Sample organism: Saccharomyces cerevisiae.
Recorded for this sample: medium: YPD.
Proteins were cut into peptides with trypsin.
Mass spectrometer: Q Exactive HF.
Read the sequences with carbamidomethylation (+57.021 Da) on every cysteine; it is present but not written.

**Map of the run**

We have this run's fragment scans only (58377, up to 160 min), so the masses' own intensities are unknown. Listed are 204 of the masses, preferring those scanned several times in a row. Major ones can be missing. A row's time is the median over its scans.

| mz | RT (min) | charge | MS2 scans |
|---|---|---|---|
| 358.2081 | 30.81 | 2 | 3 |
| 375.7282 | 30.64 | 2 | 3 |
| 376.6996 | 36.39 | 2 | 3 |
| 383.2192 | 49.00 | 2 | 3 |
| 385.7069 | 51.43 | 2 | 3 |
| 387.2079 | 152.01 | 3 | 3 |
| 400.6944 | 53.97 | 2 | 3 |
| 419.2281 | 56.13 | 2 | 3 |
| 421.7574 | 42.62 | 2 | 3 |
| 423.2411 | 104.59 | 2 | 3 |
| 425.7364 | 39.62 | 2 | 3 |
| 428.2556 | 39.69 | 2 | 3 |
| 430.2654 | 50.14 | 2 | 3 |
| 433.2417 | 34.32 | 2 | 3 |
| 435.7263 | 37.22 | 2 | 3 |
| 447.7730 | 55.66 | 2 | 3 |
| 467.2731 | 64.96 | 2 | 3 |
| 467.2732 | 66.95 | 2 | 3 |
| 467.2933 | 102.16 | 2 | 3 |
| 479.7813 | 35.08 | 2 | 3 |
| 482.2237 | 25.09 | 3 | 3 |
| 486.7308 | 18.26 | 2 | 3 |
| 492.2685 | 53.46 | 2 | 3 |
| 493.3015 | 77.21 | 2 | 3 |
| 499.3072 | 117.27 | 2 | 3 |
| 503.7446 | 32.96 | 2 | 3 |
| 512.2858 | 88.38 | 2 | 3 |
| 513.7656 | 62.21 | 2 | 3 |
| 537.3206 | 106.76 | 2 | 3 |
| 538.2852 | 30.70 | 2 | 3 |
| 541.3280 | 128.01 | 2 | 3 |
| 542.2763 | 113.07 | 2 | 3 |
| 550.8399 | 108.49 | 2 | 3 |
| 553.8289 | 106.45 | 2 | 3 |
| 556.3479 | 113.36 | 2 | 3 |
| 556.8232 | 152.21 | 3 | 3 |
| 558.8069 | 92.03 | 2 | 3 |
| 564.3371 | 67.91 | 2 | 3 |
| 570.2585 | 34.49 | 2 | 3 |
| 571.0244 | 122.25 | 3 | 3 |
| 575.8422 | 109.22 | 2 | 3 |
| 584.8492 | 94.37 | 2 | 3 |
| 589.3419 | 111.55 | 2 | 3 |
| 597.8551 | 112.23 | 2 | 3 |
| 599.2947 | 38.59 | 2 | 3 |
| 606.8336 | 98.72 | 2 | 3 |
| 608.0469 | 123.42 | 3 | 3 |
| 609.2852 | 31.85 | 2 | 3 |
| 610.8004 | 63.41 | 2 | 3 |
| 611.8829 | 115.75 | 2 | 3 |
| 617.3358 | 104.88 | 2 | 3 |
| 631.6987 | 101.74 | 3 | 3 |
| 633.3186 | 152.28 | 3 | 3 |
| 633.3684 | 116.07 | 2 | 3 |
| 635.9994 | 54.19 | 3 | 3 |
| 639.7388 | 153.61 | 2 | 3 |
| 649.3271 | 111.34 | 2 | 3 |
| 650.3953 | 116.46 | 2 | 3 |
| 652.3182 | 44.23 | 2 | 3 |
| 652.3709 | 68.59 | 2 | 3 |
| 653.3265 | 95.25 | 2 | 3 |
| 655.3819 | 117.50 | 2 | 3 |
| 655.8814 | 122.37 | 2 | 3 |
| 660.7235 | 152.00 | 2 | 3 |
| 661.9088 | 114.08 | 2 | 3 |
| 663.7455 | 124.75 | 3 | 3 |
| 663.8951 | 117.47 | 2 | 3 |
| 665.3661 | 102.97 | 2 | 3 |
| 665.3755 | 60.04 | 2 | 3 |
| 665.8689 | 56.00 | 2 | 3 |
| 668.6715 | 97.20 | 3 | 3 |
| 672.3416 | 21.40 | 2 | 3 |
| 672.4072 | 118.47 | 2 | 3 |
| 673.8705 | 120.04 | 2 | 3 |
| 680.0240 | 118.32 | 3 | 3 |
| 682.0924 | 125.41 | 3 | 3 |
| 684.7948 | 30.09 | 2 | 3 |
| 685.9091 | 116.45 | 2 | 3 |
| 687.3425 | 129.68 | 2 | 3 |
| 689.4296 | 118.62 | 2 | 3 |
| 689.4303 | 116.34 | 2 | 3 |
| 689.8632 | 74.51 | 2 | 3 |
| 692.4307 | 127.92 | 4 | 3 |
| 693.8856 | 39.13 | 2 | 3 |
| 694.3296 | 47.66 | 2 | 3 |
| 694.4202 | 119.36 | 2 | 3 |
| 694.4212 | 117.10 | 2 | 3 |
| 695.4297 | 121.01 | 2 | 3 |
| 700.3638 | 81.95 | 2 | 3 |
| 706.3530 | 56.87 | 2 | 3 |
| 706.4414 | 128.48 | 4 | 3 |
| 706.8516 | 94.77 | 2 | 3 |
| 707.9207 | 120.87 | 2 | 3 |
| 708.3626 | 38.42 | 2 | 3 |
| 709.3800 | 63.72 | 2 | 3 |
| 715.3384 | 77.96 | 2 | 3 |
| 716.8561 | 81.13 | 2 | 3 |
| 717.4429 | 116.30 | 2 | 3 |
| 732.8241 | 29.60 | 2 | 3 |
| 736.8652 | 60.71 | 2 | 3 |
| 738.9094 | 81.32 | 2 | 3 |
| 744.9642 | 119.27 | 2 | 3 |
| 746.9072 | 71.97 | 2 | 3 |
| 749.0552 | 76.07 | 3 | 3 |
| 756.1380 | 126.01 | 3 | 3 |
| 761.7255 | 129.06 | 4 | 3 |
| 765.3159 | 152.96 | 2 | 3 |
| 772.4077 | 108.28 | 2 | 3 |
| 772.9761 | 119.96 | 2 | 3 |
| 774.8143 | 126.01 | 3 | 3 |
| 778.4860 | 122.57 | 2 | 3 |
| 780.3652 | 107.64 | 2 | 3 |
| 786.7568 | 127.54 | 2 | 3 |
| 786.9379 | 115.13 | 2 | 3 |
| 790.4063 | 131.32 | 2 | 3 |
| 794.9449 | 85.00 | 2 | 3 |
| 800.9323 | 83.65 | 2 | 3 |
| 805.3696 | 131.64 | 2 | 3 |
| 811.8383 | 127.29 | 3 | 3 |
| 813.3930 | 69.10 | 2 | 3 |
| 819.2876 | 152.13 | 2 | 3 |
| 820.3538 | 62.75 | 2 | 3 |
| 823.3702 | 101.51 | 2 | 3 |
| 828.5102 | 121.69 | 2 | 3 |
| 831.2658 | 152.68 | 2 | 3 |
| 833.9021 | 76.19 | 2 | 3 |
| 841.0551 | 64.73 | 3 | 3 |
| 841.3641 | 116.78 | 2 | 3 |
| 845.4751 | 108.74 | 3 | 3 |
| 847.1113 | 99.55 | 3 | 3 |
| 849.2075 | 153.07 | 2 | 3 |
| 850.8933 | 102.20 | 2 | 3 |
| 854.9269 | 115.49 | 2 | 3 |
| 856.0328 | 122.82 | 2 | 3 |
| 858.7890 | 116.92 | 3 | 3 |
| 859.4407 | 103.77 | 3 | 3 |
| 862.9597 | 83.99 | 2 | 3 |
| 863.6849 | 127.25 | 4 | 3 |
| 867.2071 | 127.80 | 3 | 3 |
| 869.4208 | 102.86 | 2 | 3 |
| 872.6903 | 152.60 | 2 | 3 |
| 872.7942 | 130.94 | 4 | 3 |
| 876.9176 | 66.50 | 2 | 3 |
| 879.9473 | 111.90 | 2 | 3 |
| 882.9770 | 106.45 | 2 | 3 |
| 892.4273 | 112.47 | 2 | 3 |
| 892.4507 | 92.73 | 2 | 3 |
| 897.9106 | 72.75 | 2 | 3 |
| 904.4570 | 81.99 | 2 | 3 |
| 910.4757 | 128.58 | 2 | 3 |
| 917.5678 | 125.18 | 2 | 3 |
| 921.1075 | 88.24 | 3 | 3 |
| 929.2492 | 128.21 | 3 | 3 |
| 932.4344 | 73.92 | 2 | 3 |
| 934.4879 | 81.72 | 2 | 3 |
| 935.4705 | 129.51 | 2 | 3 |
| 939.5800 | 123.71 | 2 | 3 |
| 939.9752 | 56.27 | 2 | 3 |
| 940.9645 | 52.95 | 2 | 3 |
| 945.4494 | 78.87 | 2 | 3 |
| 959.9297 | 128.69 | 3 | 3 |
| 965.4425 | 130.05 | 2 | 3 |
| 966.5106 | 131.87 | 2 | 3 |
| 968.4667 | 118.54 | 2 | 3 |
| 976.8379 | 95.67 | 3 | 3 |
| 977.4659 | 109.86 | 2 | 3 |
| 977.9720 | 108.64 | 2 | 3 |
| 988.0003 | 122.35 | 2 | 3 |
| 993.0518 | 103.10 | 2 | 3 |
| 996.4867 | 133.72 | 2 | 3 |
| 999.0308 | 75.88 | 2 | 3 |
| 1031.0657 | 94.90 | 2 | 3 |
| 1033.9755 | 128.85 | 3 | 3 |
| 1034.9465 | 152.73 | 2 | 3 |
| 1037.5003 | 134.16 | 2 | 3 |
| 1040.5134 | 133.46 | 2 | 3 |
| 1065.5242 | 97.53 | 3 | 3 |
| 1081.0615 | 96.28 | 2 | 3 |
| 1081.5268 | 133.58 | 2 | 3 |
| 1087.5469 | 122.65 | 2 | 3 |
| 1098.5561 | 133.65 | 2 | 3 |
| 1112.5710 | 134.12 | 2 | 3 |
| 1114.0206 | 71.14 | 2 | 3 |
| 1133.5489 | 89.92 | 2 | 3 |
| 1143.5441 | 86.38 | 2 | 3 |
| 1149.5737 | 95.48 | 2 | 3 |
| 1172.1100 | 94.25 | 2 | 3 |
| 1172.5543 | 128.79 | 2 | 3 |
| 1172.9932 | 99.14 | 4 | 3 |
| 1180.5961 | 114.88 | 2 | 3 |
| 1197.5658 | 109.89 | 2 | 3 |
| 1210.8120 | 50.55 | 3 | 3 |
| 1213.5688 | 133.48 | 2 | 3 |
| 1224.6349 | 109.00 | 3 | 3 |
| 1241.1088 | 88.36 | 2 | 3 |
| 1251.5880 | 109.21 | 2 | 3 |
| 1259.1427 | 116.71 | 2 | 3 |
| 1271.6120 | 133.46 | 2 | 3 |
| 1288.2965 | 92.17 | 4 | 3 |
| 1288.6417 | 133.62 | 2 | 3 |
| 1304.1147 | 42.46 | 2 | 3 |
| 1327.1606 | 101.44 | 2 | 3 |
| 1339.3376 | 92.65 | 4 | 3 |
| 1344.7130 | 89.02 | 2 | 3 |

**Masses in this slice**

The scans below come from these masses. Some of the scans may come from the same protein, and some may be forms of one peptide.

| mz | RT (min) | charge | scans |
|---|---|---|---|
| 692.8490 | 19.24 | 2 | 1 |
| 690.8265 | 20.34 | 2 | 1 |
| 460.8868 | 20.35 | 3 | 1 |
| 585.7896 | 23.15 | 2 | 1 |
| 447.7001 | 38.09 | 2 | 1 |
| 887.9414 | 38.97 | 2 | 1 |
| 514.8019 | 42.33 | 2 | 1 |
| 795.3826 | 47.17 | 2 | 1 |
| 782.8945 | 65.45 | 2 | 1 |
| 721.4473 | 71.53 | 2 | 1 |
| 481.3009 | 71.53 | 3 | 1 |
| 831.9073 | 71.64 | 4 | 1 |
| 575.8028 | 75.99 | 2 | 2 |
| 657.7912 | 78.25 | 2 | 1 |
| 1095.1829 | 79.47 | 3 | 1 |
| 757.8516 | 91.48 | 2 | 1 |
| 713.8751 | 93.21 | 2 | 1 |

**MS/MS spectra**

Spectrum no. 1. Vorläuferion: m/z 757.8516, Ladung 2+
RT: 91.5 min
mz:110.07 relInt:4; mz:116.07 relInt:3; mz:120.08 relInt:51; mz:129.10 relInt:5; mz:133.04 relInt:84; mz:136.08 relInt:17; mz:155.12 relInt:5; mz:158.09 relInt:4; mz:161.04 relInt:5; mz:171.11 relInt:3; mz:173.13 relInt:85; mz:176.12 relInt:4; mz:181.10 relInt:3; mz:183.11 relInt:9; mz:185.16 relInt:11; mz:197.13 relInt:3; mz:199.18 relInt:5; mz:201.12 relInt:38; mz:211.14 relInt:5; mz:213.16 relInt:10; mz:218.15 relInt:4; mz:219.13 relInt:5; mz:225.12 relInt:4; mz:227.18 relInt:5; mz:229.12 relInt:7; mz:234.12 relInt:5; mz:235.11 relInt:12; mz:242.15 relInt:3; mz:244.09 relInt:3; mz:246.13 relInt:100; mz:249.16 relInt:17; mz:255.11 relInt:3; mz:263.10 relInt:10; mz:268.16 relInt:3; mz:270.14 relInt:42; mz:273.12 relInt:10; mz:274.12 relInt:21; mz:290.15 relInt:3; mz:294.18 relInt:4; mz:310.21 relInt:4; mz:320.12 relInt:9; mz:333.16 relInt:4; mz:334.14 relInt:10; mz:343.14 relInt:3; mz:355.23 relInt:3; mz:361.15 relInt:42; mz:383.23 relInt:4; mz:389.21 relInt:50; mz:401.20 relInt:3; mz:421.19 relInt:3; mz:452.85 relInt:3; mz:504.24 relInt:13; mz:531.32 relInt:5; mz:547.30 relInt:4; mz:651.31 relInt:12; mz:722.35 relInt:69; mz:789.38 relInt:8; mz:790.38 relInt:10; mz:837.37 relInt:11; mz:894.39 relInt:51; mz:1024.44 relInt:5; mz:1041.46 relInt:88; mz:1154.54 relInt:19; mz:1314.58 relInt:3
Interpreted peaks: 290.15: y2, 389.21: y3, 504.24: y4, 651.31: y5, 722.35: y6, 837.37: y7, 894.39: y8, 1041.46: y9, 1154.54: y10, 1314.58: y11, 201.12: b2, 361.15: b3, 158.09: y1-NH3, 273.12: y2-NH3, 1024.44: y9-NH3, 183.11: b2-H2O, 343.14: b3-H2O, 173.13: a2, 333.16: a3, 235.11: int(FD-CO), 244.09: int(GDA), 246.13: int(IC-CO), 263.10: int(FD), 274.12: int(IC), 320.12: int(FGD), 334.14: int(DAF), 421.19: int(CIF), 120.08: F immonium, 133.04: C(cam) immonium
Putative IDs: {"SICIFGDAFDVDR": "near certain"}
Source protein: Large ribosomal subunit protein uL1A (RPL1A, P0CX43)

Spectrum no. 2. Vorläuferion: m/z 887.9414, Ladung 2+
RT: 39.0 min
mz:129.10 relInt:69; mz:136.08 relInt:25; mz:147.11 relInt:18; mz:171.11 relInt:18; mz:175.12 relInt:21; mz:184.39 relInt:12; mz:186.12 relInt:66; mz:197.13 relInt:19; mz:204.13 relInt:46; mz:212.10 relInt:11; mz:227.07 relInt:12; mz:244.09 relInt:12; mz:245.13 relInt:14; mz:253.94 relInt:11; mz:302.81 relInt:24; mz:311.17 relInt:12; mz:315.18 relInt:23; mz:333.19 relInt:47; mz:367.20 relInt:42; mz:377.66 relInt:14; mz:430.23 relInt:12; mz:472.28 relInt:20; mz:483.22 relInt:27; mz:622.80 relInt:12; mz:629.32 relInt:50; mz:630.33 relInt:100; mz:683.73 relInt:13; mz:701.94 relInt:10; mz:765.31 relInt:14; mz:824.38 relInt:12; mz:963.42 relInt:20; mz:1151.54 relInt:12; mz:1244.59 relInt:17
Interpreted peaks: 147.11: y1, 204.13: y2, 367.20: y3, 824.38: y7, 1244.59: y11, 622.80: y11^2, 186.12: b2, 333.19: b3, 129.10: y1-H2O, 315.18: b3-H2O, 136.08: Y immonium
Putative IDs: {"GKFPTPVSHNDDLYGK": "very likely"}
Source protein: Large ribosomal subunit protein uL1A (RPL1A, P0CX43)

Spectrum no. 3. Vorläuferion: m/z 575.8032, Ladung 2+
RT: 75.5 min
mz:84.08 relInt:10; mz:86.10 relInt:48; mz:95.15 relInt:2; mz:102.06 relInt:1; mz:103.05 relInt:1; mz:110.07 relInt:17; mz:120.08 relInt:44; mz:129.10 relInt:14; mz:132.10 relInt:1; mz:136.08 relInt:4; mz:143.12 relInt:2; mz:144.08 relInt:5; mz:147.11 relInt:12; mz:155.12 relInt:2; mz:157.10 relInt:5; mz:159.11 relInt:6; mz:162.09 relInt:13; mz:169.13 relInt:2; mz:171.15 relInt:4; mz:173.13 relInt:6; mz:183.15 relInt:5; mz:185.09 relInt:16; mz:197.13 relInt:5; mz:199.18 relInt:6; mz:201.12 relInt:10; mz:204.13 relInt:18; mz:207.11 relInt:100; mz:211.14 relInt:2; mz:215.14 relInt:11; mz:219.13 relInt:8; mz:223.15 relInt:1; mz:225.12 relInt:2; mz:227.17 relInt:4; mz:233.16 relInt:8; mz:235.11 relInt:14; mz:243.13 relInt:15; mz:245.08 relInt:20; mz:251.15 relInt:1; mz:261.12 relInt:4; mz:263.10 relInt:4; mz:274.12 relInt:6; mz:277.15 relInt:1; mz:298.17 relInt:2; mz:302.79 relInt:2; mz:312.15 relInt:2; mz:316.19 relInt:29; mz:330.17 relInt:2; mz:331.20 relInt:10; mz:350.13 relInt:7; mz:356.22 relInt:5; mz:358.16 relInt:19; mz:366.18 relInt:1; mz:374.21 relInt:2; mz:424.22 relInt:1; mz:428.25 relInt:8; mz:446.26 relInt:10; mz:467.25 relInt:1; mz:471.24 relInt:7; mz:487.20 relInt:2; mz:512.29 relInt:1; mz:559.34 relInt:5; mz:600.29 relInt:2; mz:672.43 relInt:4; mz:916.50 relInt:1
Interpreted peaks: 147.11: y1, 204.13: y2, 446.26: y4, 559.34: y5, 672.43: y6, 916.50: y8, 235.11: b2, 350.13: b3, 129.10: y1-H2O, 428.25: y4-H2O, 207.11: a2, 199.18: int(II-CO), 215.14: int(EI-CO), 225.12: int(EI-H2O), 227.17: int(II), 243.13: int(EI), 245.08: int(DE), 263.10: int(FD), 356.22: int(EII), 358.16: int(DEI), 471.24: int(DEII), 84.08: K-NH3 immonium, 86.10: L/I immonium, 102.06: E immonium, 120.08: F immonium
Putative IDs: {"SFDEIIEIGK": "near certain"}
Source protein: Long-chain-fatty-acid--CoA ligase 4 (FAA4, P47912)

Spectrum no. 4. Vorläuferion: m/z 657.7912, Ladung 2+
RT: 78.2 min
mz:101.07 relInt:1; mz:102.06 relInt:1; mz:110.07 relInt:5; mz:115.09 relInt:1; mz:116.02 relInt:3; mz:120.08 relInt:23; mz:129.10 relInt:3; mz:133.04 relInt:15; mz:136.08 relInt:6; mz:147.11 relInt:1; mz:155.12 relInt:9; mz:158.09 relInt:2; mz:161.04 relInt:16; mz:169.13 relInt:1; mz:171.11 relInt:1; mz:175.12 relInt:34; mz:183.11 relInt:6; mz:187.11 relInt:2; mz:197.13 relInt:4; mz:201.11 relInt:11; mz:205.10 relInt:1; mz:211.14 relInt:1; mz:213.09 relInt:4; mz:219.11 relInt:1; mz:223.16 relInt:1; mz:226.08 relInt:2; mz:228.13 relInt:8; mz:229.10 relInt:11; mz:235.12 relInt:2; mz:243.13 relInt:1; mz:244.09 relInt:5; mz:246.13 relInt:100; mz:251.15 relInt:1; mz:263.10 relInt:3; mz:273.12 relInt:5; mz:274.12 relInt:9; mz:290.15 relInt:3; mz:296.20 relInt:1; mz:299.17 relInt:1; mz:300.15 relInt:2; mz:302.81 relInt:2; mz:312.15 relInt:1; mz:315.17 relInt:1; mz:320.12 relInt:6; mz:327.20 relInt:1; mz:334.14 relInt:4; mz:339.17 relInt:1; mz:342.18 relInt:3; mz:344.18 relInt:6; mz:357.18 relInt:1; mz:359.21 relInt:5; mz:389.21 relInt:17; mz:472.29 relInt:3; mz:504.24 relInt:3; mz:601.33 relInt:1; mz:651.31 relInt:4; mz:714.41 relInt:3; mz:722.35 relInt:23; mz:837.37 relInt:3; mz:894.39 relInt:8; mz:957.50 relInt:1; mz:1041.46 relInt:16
Relative to scan 1, the neutral mass is about 200.12 Da lighter. The peaks in common include that scan's y2, y3, y4, y5, y6, y7, y8 and y9.
Interpreted peaks: 175.12: y1, 290.15: y2, 389.21: y3, 504.24: y4, 651.31: y5, 722.35: y6, 837.37: y7, 894.39: y8, 1041.46: y9, 274.12: b2, 158.09: y1-NH3, 273.12: y2-NH3, 133.04: a1, 246.13: a2, 205.10: int(FG), 219.11: int(AF), 244.09: int(GDA), 263.10: int(FD), 320.12: int(FGD), 334.14: int(DAF), 120.08: F immonium
Putative IDs: {"CIFGDAFDVDR": "near certain"}
Source protein: Large ribosomal subunit protein uL1A (RPL1A, P0CX43)

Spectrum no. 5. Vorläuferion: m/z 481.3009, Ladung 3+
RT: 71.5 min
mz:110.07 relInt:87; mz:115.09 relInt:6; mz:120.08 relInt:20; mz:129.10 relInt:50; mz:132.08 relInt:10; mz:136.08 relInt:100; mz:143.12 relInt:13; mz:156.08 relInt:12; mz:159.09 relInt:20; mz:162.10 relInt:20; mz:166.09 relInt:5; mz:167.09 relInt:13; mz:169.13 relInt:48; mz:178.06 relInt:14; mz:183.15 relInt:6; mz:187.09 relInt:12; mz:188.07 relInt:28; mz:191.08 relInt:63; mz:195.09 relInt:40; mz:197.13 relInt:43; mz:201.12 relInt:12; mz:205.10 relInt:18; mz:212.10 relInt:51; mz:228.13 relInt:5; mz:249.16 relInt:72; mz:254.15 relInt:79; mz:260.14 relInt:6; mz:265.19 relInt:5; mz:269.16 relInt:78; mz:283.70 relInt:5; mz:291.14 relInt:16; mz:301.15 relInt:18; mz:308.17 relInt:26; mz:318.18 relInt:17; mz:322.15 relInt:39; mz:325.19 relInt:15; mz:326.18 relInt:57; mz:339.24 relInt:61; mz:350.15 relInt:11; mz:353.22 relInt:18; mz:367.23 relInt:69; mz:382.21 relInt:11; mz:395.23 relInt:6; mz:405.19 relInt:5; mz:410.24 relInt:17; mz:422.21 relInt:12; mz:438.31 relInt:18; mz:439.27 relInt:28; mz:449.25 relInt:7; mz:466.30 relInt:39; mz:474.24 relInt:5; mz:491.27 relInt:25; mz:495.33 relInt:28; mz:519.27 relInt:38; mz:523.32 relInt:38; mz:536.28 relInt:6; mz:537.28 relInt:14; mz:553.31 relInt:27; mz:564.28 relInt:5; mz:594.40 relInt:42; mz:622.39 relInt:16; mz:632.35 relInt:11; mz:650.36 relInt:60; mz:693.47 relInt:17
Interpreted peaks: 269.16: y2, 326.18: y3, 439.27: y4, 553.31: y5, 650.36: y6, 594.40: b6, 693.47: b7, 308.17: y3-H2O, 536.28: y5-NH3, 254.15: int(PVG), 325.19: int(PNL), 367.23: int(PVGI), 382.21: int(PNLG), 410.24: int(VVPN), 422.21: int(NLGH), 466.30: int(PVGIV), 519.27: int(PNLGH), 110.07: H immonium
Putative IDs: {"VKPVGIVVPNLGHL": "near certain"}
Source protein: Long-chain-fatty-acid--CoA ligase 4 (FAA4, P47912)

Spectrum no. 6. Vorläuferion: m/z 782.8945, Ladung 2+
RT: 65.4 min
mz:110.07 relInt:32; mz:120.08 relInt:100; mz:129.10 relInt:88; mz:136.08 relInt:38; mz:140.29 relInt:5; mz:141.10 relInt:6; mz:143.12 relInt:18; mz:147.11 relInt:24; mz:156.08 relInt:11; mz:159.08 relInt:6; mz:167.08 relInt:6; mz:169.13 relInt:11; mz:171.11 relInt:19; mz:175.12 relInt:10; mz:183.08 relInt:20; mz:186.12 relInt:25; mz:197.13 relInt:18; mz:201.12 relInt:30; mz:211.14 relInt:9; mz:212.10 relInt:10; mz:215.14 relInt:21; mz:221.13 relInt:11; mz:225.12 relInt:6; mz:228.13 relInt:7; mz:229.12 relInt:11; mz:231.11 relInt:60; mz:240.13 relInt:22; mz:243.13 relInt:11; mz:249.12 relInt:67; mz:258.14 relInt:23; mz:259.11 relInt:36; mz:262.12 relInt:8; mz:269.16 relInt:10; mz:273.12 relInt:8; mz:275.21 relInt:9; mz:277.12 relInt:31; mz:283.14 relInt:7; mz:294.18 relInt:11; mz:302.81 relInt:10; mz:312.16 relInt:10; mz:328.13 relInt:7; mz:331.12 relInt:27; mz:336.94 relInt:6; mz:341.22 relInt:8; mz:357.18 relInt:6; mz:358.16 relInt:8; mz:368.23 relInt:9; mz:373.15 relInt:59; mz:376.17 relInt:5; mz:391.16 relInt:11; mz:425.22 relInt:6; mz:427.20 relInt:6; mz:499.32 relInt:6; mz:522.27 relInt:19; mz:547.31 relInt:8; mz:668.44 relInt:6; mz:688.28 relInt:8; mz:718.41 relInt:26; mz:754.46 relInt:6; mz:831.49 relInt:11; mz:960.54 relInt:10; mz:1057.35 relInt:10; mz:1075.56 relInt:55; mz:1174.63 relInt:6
Interpreted peaks: 147.11: y1, 275.21: y2, 718.41: y6, 831.49: y7, 960.54: y8, 1075.56: y9, 1174.63: y10, 277.12: b2, 391.16: b3, 129.10: y1-H2O, 499.32: y4-H2O, 259.11: b2-H2O, 373.15: b3-H2O, 249.12: a2, 331.12: int(SNE), 357.18: int(NEL), 358.16: int(DEL), 120.08: F immonium
Putative IDs: {"EFNVDELSNELKK": "near certain"}
Source protein: Reticulon-like protein 1 (RTN1, Q04947)

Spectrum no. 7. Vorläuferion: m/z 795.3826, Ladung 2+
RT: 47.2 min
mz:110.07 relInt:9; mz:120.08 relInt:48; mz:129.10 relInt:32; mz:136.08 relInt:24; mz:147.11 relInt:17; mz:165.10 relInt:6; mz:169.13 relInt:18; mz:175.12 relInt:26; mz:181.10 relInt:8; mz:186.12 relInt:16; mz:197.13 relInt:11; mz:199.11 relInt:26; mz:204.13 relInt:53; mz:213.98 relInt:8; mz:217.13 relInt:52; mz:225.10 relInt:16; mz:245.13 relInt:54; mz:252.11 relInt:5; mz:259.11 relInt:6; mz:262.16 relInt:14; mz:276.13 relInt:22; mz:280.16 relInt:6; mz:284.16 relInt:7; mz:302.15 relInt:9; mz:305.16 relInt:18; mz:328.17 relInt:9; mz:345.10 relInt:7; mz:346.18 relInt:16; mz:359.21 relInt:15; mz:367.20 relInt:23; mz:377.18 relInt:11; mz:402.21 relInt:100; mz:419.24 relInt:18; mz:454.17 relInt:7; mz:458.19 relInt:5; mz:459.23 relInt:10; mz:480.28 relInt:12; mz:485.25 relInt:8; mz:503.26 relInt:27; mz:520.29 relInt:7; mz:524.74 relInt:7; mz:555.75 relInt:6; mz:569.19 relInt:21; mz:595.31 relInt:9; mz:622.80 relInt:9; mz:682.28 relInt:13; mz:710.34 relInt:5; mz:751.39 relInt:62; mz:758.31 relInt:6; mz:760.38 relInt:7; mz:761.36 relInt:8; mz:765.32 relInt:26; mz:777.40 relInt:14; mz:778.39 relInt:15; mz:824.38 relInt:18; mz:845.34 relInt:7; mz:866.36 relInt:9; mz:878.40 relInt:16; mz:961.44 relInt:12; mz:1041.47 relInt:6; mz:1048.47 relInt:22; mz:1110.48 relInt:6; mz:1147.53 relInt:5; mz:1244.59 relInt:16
Against scan 2, the neutral mass is about 185.12 Da lighter. Recurring here: that scan's y1, y2, y3, y7, y11 and y11^2.
Interpreted peaks: 147.11: y1, 204.13: y2, 367.20: y3, 480.28: y4, 595.31: y5, 710.34: y6, 824.38: y7, 961.44: y8, 1048.47: y9, 524.74: y9^2, 1147.53: y10, 1244.59: y11, 622.80: y11^2, 245.13: b2, 346.18: b3, 1110.48: b10, 555.75: b10^2, 129.10: y1-H2O, 186.12: y2-H2O, 328.17: b3-H2O, 217.13: a2, 284.16: int(PVS), 345.10: int(NDD), 454.17: int(SHND), 458.19: int(NDDL), 110.07: H immonium, 120.08: F immonium, 136.08: Y immonium
Putative IDs: {"FPTPVSHNDDLYGK": "near certain"}
Source protein: Large ribosomal subunit protein uL1A (RPL1A, P0CX43)

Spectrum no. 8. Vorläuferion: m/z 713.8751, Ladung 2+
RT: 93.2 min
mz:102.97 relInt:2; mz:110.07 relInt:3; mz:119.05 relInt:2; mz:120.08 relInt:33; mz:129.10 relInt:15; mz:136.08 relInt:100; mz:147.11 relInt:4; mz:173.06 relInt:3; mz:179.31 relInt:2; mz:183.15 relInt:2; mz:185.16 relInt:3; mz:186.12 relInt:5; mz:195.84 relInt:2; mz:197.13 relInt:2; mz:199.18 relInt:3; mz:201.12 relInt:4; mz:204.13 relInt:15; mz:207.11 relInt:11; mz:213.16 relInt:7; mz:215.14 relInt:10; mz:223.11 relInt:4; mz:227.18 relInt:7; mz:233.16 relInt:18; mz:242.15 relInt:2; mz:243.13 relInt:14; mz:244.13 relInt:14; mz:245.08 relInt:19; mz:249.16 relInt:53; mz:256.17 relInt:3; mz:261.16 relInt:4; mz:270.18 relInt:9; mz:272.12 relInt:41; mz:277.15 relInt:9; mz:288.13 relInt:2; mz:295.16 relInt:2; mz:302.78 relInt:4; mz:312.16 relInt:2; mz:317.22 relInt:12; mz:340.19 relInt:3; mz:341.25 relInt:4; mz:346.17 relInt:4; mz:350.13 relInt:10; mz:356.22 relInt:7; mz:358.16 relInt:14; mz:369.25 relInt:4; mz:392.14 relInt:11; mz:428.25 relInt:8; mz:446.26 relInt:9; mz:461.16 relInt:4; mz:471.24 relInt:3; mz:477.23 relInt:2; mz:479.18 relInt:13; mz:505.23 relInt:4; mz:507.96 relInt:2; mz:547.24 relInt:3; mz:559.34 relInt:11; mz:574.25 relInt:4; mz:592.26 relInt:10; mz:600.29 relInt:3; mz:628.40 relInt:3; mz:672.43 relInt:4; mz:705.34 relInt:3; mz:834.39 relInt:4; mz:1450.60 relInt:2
Relative to scan 3, the neutral mass is about 276.14 Da heavier. Shared peaks include that scan's y1, y2, y4, y5 and y6.
Interpreted peaks: 147.11: y1, 204.13: y2, 317.22: y3, 446.26: y4, 559.34: y5, 672.43: y6, 277.15: b2, 129.10: y1-H2O, 186.12: y2-H2O, 428.25: y4-H2O, 346.17: b3-H2O, 249.16: a2, 199.18: int(II-CO), 215.14: int(EI-CO), 227.18: int(II), 243.13: int(EI), 245.08: int(DE), 350.13: int(SFD), 356.22: int(EII), 358.16: int(DEI), 392.14: int(FDE), 471.24: int(DEII), 479.18: int(SFDE), 505.23: int(FDEI), 120.08: F immonium, 136.08: Y immonium
Putative IDs: {"IYSFDEIIEIGK": "near certain"}
Source protein: Long-chain-fatty-acid--CoA ligase 4 (FAA4, P47912)

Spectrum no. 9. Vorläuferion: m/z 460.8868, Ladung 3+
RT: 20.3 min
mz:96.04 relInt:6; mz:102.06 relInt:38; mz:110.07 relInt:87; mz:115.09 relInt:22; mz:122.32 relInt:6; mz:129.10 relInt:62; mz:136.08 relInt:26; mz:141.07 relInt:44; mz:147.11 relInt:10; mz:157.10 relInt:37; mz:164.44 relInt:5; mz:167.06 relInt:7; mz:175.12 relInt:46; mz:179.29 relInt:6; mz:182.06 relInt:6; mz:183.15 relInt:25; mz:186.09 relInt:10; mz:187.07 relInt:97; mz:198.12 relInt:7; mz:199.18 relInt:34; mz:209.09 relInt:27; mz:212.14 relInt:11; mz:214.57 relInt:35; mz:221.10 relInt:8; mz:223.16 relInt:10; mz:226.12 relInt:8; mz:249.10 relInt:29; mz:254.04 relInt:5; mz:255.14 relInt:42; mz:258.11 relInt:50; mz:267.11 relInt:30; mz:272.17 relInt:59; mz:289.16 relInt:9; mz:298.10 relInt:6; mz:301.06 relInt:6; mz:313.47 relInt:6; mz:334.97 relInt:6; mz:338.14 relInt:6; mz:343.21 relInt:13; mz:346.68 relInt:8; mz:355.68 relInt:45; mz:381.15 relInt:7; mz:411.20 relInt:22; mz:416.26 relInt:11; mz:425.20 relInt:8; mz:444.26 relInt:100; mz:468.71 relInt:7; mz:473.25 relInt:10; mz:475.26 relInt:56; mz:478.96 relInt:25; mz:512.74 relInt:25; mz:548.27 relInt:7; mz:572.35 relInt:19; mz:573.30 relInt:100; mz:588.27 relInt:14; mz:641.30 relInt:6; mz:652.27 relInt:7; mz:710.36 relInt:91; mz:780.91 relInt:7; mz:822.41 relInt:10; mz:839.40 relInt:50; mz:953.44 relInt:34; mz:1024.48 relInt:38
Interpreted peaks: 175.12: y1, 272.17: y2, 343.21: y3, 444.26: y4, 573.30: y5, 710.36: y6, 355.68: y6^2, 839.40: y7, 953.44: y8, 1024.48: y9, 512.74: y9^2, 548.27: y10^2, 641.30: y12^2, 157.10: b2, 255.14: y2-NH3, 346.68: y6-H2O^2, 411.20: y7-H2O^2, 468.71: y8-NH3^2, 129.10: a2, 186.09: int(AN), 187.07: int(GE), 249.10: int(EH-H2O), 258.11: int(GEA), 267.11: int(EH), 381.15: int(NEH), 102.06: E immonium, 110.07: H immonium
Putative IDs: {"VGEAANEHETAPR": "near certain"}
Source protein: Long-chain-fatty-acid--CoA ligase 4 (FAA4, P47912)

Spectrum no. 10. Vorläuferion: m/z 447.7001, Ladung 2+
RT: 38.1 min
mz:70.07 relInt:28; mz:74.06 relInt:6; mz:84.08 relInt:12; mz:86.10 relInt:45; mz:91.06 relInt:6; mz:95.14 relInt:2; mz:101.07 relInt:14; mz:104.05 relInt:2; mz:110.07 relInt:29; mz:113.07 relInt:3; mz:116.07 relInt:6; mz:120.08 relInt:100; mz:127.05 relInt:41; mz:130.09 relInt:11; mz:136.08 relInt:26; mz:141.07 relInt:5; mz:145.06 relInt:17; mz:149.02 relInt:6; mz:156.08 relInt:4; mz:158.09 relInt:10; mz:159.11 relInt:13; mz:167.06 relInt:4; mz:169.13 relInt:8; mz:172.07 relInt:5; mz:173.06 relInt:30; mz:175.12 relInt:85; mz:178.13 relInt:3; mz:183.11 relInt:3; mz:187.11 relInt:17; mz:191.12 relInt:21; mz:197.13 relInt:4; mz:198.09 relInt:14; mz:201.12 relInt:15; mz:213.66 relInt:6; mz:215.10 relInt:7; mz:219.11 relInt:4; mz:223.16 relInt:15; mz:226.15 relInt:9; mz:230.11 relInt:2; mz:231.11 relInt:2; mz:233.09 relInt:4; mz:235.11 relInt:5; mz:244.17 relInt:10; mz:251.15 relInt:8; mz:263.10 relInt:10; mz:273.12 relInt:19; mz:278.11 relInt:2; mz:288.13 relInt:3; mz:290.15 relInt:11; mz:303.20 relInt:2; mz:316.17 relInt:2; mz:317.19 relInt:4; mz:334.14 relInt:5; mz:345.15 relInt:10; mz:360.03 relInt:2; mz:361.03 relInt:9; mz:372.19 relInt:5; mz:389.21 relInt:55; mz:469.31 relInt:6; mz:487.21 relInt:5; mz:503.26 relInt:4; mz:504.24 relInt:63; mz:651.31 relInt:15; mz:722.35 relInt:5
Against scan 4, this peptide measures about 420.18 Da lighter. Recurring here: that scan's y1, y2, y3, y4, y5 and y6.
Interpreted peaks: 175.12: y1, 290.15: y2, 389.21: y3, 504.24: y4, 651.31: y5, 722.35: y6, 173.06: b2, 158.09: y1-NH3, 273.12: y2-NH3, 372.19: y3-NH3, 487.21: y4-NH3, 145.06: a2, 187.11: int(DV-CO), 191.12: int(AF-CO), 215.10: int(DV), 219.11: int(AF), 235.11: int(FD-CO), 263.10: int(FD), 334.14: int(DAF), 120.08: F immonium
Putative IDs: {"GDAFDVDR": "near certain"}
Source protein: Large ribosomal subunit protein uL1A (RPL1A, P0CX43)

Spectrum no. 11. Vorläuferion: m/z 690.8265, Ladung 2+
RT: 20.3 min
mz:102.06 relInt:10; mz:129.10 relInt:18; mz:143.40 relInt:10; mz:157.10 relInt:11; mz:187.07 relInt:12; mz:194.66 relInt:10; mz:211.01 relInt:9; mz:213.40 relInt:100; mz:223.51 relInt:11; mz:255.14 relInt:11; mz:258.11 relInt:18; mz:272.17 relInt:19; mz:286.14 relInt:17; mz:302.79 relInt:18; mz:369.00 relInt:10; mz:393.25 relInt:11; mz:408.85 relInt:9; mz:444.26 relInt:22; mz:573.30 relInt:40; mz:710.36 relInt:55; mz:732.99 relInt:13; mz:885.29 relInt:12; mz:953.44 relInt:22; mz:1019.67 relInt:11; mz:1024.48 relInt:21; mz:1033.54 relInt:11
Same neutral mass as scan 9, at another charge and at about the same time. Recurring here: scan 9's b2, y2, y4, y5, y6, y8 and y9.
Interpreted peaks: 272.17: y2, 444.26: y4, 573.30: y5, 710.36: y6, 953.44: y8, 1024.48: y9, 157.10: b2, 286.14: b3, 255.14: y2-NH3, 129.10: a2, 187.07: int(GE), 258.11: int(GEA), 102.06: E immonium
Putative IDs: {"VGEAANEHETAPR": "near certain"}
Source protein: Long-chain-fatty-acid--CoA ligase 4 (FAA4, P47912)

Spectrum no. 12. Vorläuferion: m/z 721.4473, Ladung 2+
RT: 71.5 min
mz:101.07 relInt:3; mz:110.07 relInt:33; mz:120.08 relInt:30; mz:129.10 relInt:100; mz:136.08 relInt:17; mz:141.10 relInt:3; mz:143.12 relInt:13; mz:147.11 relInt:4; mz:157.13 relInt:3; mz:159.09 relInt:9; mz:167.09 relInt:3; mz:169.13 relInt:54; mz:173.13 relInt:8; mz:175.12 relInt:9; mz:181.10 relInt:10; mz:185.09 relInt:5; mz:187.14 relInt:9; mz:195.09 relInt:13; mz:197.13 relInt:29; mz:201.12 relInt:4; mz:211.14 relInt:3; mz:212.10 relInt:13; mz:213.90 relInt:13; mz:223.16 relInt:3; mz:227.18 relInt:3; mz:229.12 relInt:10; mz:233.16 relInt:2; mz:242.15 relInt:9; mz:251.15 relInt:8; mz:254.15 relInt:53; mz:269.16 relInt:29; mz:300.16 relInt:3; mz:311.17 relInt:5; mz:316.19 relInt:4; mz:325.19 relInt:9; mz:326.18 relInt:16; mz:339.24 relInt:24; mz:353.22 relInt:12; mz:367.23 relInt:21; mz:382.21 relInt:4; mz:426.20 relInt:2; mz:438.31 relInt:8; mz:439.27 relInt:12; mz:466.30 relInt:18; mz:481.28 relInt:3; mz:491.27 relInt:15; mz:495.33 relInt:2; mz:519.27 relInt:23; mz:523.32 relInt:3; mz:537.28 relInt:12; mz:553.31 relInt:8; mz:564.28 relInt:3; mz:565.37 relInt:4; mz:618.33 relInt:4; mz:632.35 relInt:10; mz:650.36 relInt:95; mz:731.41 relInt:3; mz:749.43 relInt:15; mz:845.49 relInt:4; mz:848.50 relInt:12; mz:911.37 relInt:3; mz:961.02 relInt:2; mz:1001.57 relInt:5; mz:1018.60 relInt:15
The same neutral mass as scan 5, in a different charge state and at about the same time. The peaks in common include scan 5's y2, y3, y4, y5 and y6.
Interpreted peaks: 269.16: y2, 326.18: y3, 439.27: y4, 553.31: y5, 650.36: y6, 749.43: y7, 848.50: y8, 1018.60: y10, 251.15: y2-H2O, 1001.57: y10-NH3, 211.14: b2-NH3, 254.15: int(PVG), 311.17: int(VPN), 325.19: int(PNL), 367.23: int(PVGI), 382.21: int(PNLG), 466.30: int(PVGIV), 519.27: int(PNLGH), 565.37: int(PVGIVV), 110.07: H immonium
Putative IDs: {"VKPVGIVVPNLGHL": "near certain"}
Source protein: Long-chain-fatty-acid--CoA ligase 4 (FAA4, P47912)

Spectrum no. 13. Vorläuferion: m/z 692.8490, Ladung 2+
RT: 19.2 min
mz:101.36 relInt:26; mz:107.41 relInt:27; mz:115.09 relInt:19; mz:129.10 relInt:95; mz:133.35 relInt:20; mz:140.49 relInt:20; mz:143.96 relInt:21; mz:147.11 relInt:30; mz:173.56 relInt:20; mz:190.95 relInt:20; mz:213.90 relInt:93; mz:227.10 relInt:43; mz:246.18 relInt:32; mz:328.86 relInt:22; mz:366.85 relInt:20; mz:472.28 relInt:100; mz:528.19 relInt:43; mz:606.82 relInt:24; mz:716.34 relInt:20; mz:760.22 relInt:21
Interpreted peaks: 147.11: y1, 246.18: y2, 472.28: y4, 716.34: y6, 129.10: y1-H2O, 528.19: int(PADED)
Putative IDs: {"KKEPADEDPEVK": "likely"}
Source protein: Ino eighty subunit 4 (IES4, Q08561), if the peptide is right

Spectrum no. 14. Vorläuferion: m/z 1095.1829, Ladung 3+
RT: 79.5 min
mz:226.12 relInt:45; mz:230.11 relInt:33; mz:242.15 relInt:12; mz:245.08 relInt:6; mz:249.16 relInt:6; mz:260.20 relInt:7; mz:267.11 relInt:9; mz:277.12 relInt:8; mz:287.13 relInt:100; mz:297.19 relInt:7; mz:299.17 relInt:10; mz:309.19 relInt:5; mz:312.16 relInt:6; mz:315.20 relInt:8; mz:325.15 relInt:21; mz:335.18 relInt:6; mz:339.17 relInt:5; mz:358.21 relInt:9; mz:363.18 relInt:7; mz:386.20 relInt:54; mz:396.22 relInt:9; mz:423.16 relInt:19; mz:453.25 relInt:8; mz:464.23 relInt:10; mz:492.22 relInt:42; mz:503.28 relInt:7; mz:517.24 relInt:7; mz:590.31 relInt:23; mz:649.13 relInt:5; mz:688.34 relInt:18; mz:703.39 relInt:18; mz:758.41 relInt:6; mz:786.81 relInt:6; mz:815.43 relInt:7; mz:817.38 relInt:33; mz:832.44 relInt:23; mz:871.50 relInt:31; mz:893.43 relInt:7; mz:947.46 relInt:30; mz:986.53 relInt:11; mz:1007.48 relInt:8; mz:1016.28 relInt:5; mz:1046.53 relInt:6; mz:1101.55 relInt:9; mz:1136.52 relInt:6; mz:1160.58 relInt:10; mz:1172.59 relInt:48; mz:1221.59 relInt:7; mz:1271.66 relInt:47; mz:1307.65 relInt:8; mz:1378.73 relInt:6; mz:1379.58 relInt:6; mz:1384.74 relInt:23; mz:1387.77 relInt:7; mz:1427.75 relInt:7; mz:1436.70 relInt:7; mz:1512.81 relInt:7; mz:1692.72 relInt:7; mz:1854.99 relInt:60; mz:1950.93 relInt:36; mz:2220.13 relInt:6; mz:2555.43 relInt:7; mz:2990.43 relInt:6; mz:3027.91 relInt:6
Interpreted peaks: 260.20: y2, 503.28: y4, 590.31: y5, 703.39: y6, 832.44: y7, 947.46: y8, 1046.53: y9, 1160.58: y10, 1307.65: y11, 1436.70: y12, 1950.93: y17, 287.13: b3, 386.20: b4, 517.24: b5, 358.21: a4, 299.17: int(AQV), 363.18: int(PQH), 492.22: int(PQHE), 688.34: int(PEVPQH)
Putative IDs: {"SAQVMPEVPQHEPSTTQEFNVDELSNELK": "near certain"}
Source protein: Reticulon-like protein 1 (RTN1, Q04947)

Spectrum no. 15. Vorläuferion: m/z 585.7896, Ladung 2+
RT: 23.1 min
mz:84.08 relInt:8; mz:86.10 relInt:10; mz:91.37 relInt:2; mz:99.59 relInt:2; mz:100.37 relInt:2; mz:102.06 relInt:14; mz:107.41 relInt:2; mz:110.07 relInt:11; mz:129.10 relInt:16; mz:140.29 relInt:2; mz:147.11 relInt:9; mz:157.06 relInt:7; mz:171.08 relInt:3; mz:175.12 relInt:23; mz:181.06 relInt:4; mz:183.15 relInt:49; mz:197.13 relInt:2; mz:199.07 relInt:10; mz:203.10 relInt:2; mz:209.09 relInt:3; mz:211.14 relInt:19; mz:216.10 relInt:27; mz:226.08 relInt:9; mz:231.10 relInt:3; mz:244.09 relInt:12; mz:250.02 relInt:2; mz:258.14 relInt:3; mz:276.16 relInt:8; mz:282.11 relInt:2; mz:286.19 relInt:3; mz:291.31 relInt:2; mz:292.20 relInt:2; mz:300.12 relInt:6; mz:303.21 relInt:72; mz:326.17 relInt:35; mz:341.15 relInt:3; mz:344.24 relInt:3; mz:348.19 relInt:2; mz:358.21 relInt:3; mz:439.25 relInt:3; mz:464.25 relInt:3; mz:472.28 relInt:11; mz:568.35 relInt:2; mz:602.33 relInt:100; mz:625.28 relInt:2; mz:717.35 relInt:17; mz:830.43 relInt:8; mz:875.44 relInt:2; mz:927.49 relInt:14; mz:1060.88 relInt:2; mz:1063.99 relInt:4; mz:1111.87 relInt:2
Interpreted peaks: 175.12: y1, 303.21: y2, 602.33: y5, 717.35: y6, 830.43: y7, 927.49: y8, 464.25: y8^2, 244.09: b2, 341.15: b3, 286.19: y2-NH3, 226.08: b2-H2O, 216.10: a2, 183.15: int(PI-CO), 211.14: int(PI), 282.11: int(DPS-H2O), 300.12: int(DPS), 326.17: int(PID), 625.28: int(PIDPSD), 84.08: K-NH3 immonium, 86.10: L/I immonium, 102.06: E immonium
Putative IDs: {"NEPIDPSDKR": "near certain"}
Source protein: Long-chain-fatty-acid--CoA ligase 4 (FAA4, P47912)

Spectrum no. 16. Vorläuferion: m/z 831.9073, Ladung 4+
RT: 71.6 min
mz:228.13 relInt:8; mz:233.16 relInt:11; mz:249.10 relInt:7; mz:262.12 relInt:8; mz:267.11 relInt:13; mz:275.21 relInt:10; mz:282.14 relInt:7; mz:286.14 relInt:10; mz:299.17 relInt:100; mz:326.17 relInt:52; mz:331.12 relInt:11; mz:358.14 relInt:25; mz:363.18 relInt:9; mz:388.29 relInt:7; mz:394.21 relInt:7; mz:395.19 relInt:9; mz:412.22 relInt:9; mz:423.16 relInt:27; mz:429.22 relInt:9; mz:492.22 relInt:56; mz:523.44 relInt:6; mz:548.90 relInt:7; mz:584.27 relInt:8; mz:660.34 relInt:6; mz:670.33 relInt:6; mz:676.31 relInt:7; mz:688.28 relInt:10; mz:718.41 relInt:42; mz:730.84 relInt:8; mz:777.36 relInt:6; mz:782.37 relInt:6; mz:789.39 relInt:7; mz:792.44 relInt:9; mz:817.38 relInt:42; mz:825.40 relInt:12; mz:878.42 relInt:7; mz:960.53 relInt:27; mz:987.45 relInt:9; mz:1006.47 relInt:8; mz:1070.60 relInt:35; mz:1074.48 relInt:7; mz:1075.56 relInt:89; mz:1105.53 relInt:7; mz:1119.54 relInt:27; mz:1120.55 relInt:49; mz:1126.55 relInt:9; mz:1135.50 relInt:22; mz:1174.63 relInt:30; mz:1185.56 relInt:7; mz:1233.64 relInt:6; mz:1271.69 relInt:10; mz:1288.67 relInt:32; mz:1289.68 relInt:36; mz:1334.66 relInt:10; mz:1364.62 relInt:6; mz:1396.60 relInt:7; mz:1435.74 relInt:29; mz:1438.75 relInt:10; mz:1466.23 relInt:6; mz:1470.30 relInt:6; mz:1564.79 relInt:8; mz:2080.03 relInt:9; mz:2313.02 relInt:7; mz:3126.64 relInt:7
Against scan 6, the neutral mass is about 1759.83 Da heavier. Recurring here: scan 6's y2, y6, y8, y9 and y10.
Interpreted peaks: 275.21: y2, 388.29: y3, 718.41: y6, 960.53: y8, 1075.56: y9, 1174.63: y10, 1288.67: y11, 1435.74: y12, 1564.79: y13, 299.17: b3, 282.14: b3-NH3, 286.14: int(PST), 326.17: int(PEV), 331.12: int(SNE), 358.14: int(MPE), 363.18: int(PQH), 492.22: int(PQHE), 1289.68: y11 iso1
Putative IDs: {"AQVMPEVPQHEPSTTQEFNVDELSNELKK": "very likely"}
Source protein: Reticulon-like protein 1 (RTN1, Q04947)

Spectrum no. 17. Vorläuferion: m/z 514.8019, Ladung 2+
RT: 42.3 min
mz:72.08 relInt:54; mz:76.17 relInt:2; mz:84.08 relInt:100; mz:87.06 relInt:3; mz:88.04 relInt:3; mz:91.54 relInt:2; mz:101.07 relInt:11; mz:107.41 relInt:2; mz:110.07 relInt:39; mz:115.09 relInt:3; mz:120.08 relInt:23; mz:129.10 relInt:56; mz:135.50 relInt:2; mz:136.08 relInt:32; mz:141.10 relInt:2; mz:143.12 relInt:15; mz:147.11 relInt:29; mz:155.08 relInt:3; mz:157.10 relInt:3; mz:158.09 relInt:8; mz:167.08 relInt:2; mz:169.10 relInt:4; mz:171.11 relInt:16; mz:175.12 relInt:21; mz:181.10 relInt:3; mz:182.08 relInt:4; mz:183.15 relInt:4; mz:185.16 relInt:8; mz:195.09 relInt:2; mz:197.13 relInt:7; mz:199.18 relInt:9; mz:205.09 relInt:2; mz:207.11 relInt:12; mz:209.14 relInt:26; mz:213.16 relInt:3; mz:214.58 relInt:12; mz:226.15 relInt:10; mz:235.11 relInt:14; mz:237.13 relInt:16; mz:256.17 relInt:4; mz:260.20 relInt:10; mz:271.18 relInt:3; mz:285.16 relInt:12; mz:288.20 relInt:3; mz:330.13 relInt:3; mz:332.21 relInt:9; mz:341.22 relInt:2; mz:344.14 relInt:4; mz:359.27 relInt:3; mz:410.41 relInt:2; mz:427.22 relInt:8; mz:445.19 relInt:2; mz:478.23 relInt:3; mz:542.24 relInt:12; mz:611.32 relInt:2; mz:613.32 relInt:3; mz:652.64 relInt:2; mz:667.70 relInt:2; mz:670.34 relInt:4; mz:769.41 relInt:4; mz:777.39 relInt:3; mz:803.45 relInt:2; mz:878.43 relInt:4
Interpreted peaks: 147.11: y1, 260.20: y2, 359.27: y3, 803.45: y7, 226.15: b2, 670.34: b6, 769.41: b7, 129.10: y1-H2O, 72.08: V immonium, 84.08: K-NH3 immonium, 88.04: D immonium
Putative IDs: {"KPTLDDVLK": "very likely"}
Source protein: Very-long-chain enoyl-CoA reductase (TSC13, Q99190)

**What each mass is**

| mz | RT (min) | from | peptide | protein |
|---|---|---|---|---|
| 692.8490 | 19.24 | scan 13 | KKEPADEDPEVK (uncertain) | IES4, if the peptide is right |
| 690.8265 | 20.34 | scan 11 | VGEAANEHETAPR | FAA4 |
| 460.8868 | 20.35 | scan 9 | VGEAANEHETAPR | FAA4 |
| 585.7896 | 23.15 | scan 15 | NEPIDPSDKR | FAA4 |
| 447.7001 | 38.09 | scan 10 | GDAFDVDR | RPL1A |
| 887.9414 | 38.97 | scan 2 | GKFPTPVSHNDDLYGK | RPL1A |
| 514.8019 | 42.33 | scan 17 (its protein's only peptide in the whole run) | KPTLDDVLK | TSC13 (rests on one peptide) |
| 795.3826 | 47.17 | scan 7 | FPTPVSHNDDLYGK | RPL1A |
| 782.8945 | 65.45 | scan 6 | EFNVDELSNELKK | RTN1 |
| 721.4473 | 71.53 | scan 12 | VKPVGIVVPNLGHL | FAA4 |
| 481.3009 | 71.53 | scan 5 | VKPVGIVVPNLGHL | FAA4 |
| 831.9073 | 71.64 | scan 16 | AQVMPEVPQHEPSTTQEFNVDELSNELKK | RTN1 |
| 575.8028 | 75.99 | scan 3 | SFDEIIEIGK | FAA4 |
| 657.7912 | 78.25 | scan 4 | CIFGDAFDVDR | RPL1A |
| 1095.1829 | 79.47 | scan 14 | SAQVMPEVPQHEPSTTQEFNVDELSNELK | RTN1 |
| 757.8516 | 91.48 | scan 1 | SICIFGDAFDVDR | RPL1A |
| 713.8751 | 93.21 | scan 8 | IYSFDEIIEIGK | FAA4 |

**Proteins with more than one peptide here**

- Scans 1, 2, 4, 7 and 10: 5 peptides of Large ribosomal subunit protein uL1A (RPL1A, P0CX43). These scans cover residues 64-76 and 132-147 of its 217 residues.
- Scans 3, 5, 8, 9, 11, 12 and 15: 5 peptides of Long-chain-fatty-acid--CoA ligase 4 (FAA4, P47912). These scans cover residues 9-21, 203-212, 237-248 and 589-602 of its 694 residues.
- Scans 6, 14 and 16: 3 peptides of Reticulon-like protein 1 (RTN1, Q04947). These scans cover residues 252-281 of its 295 residues.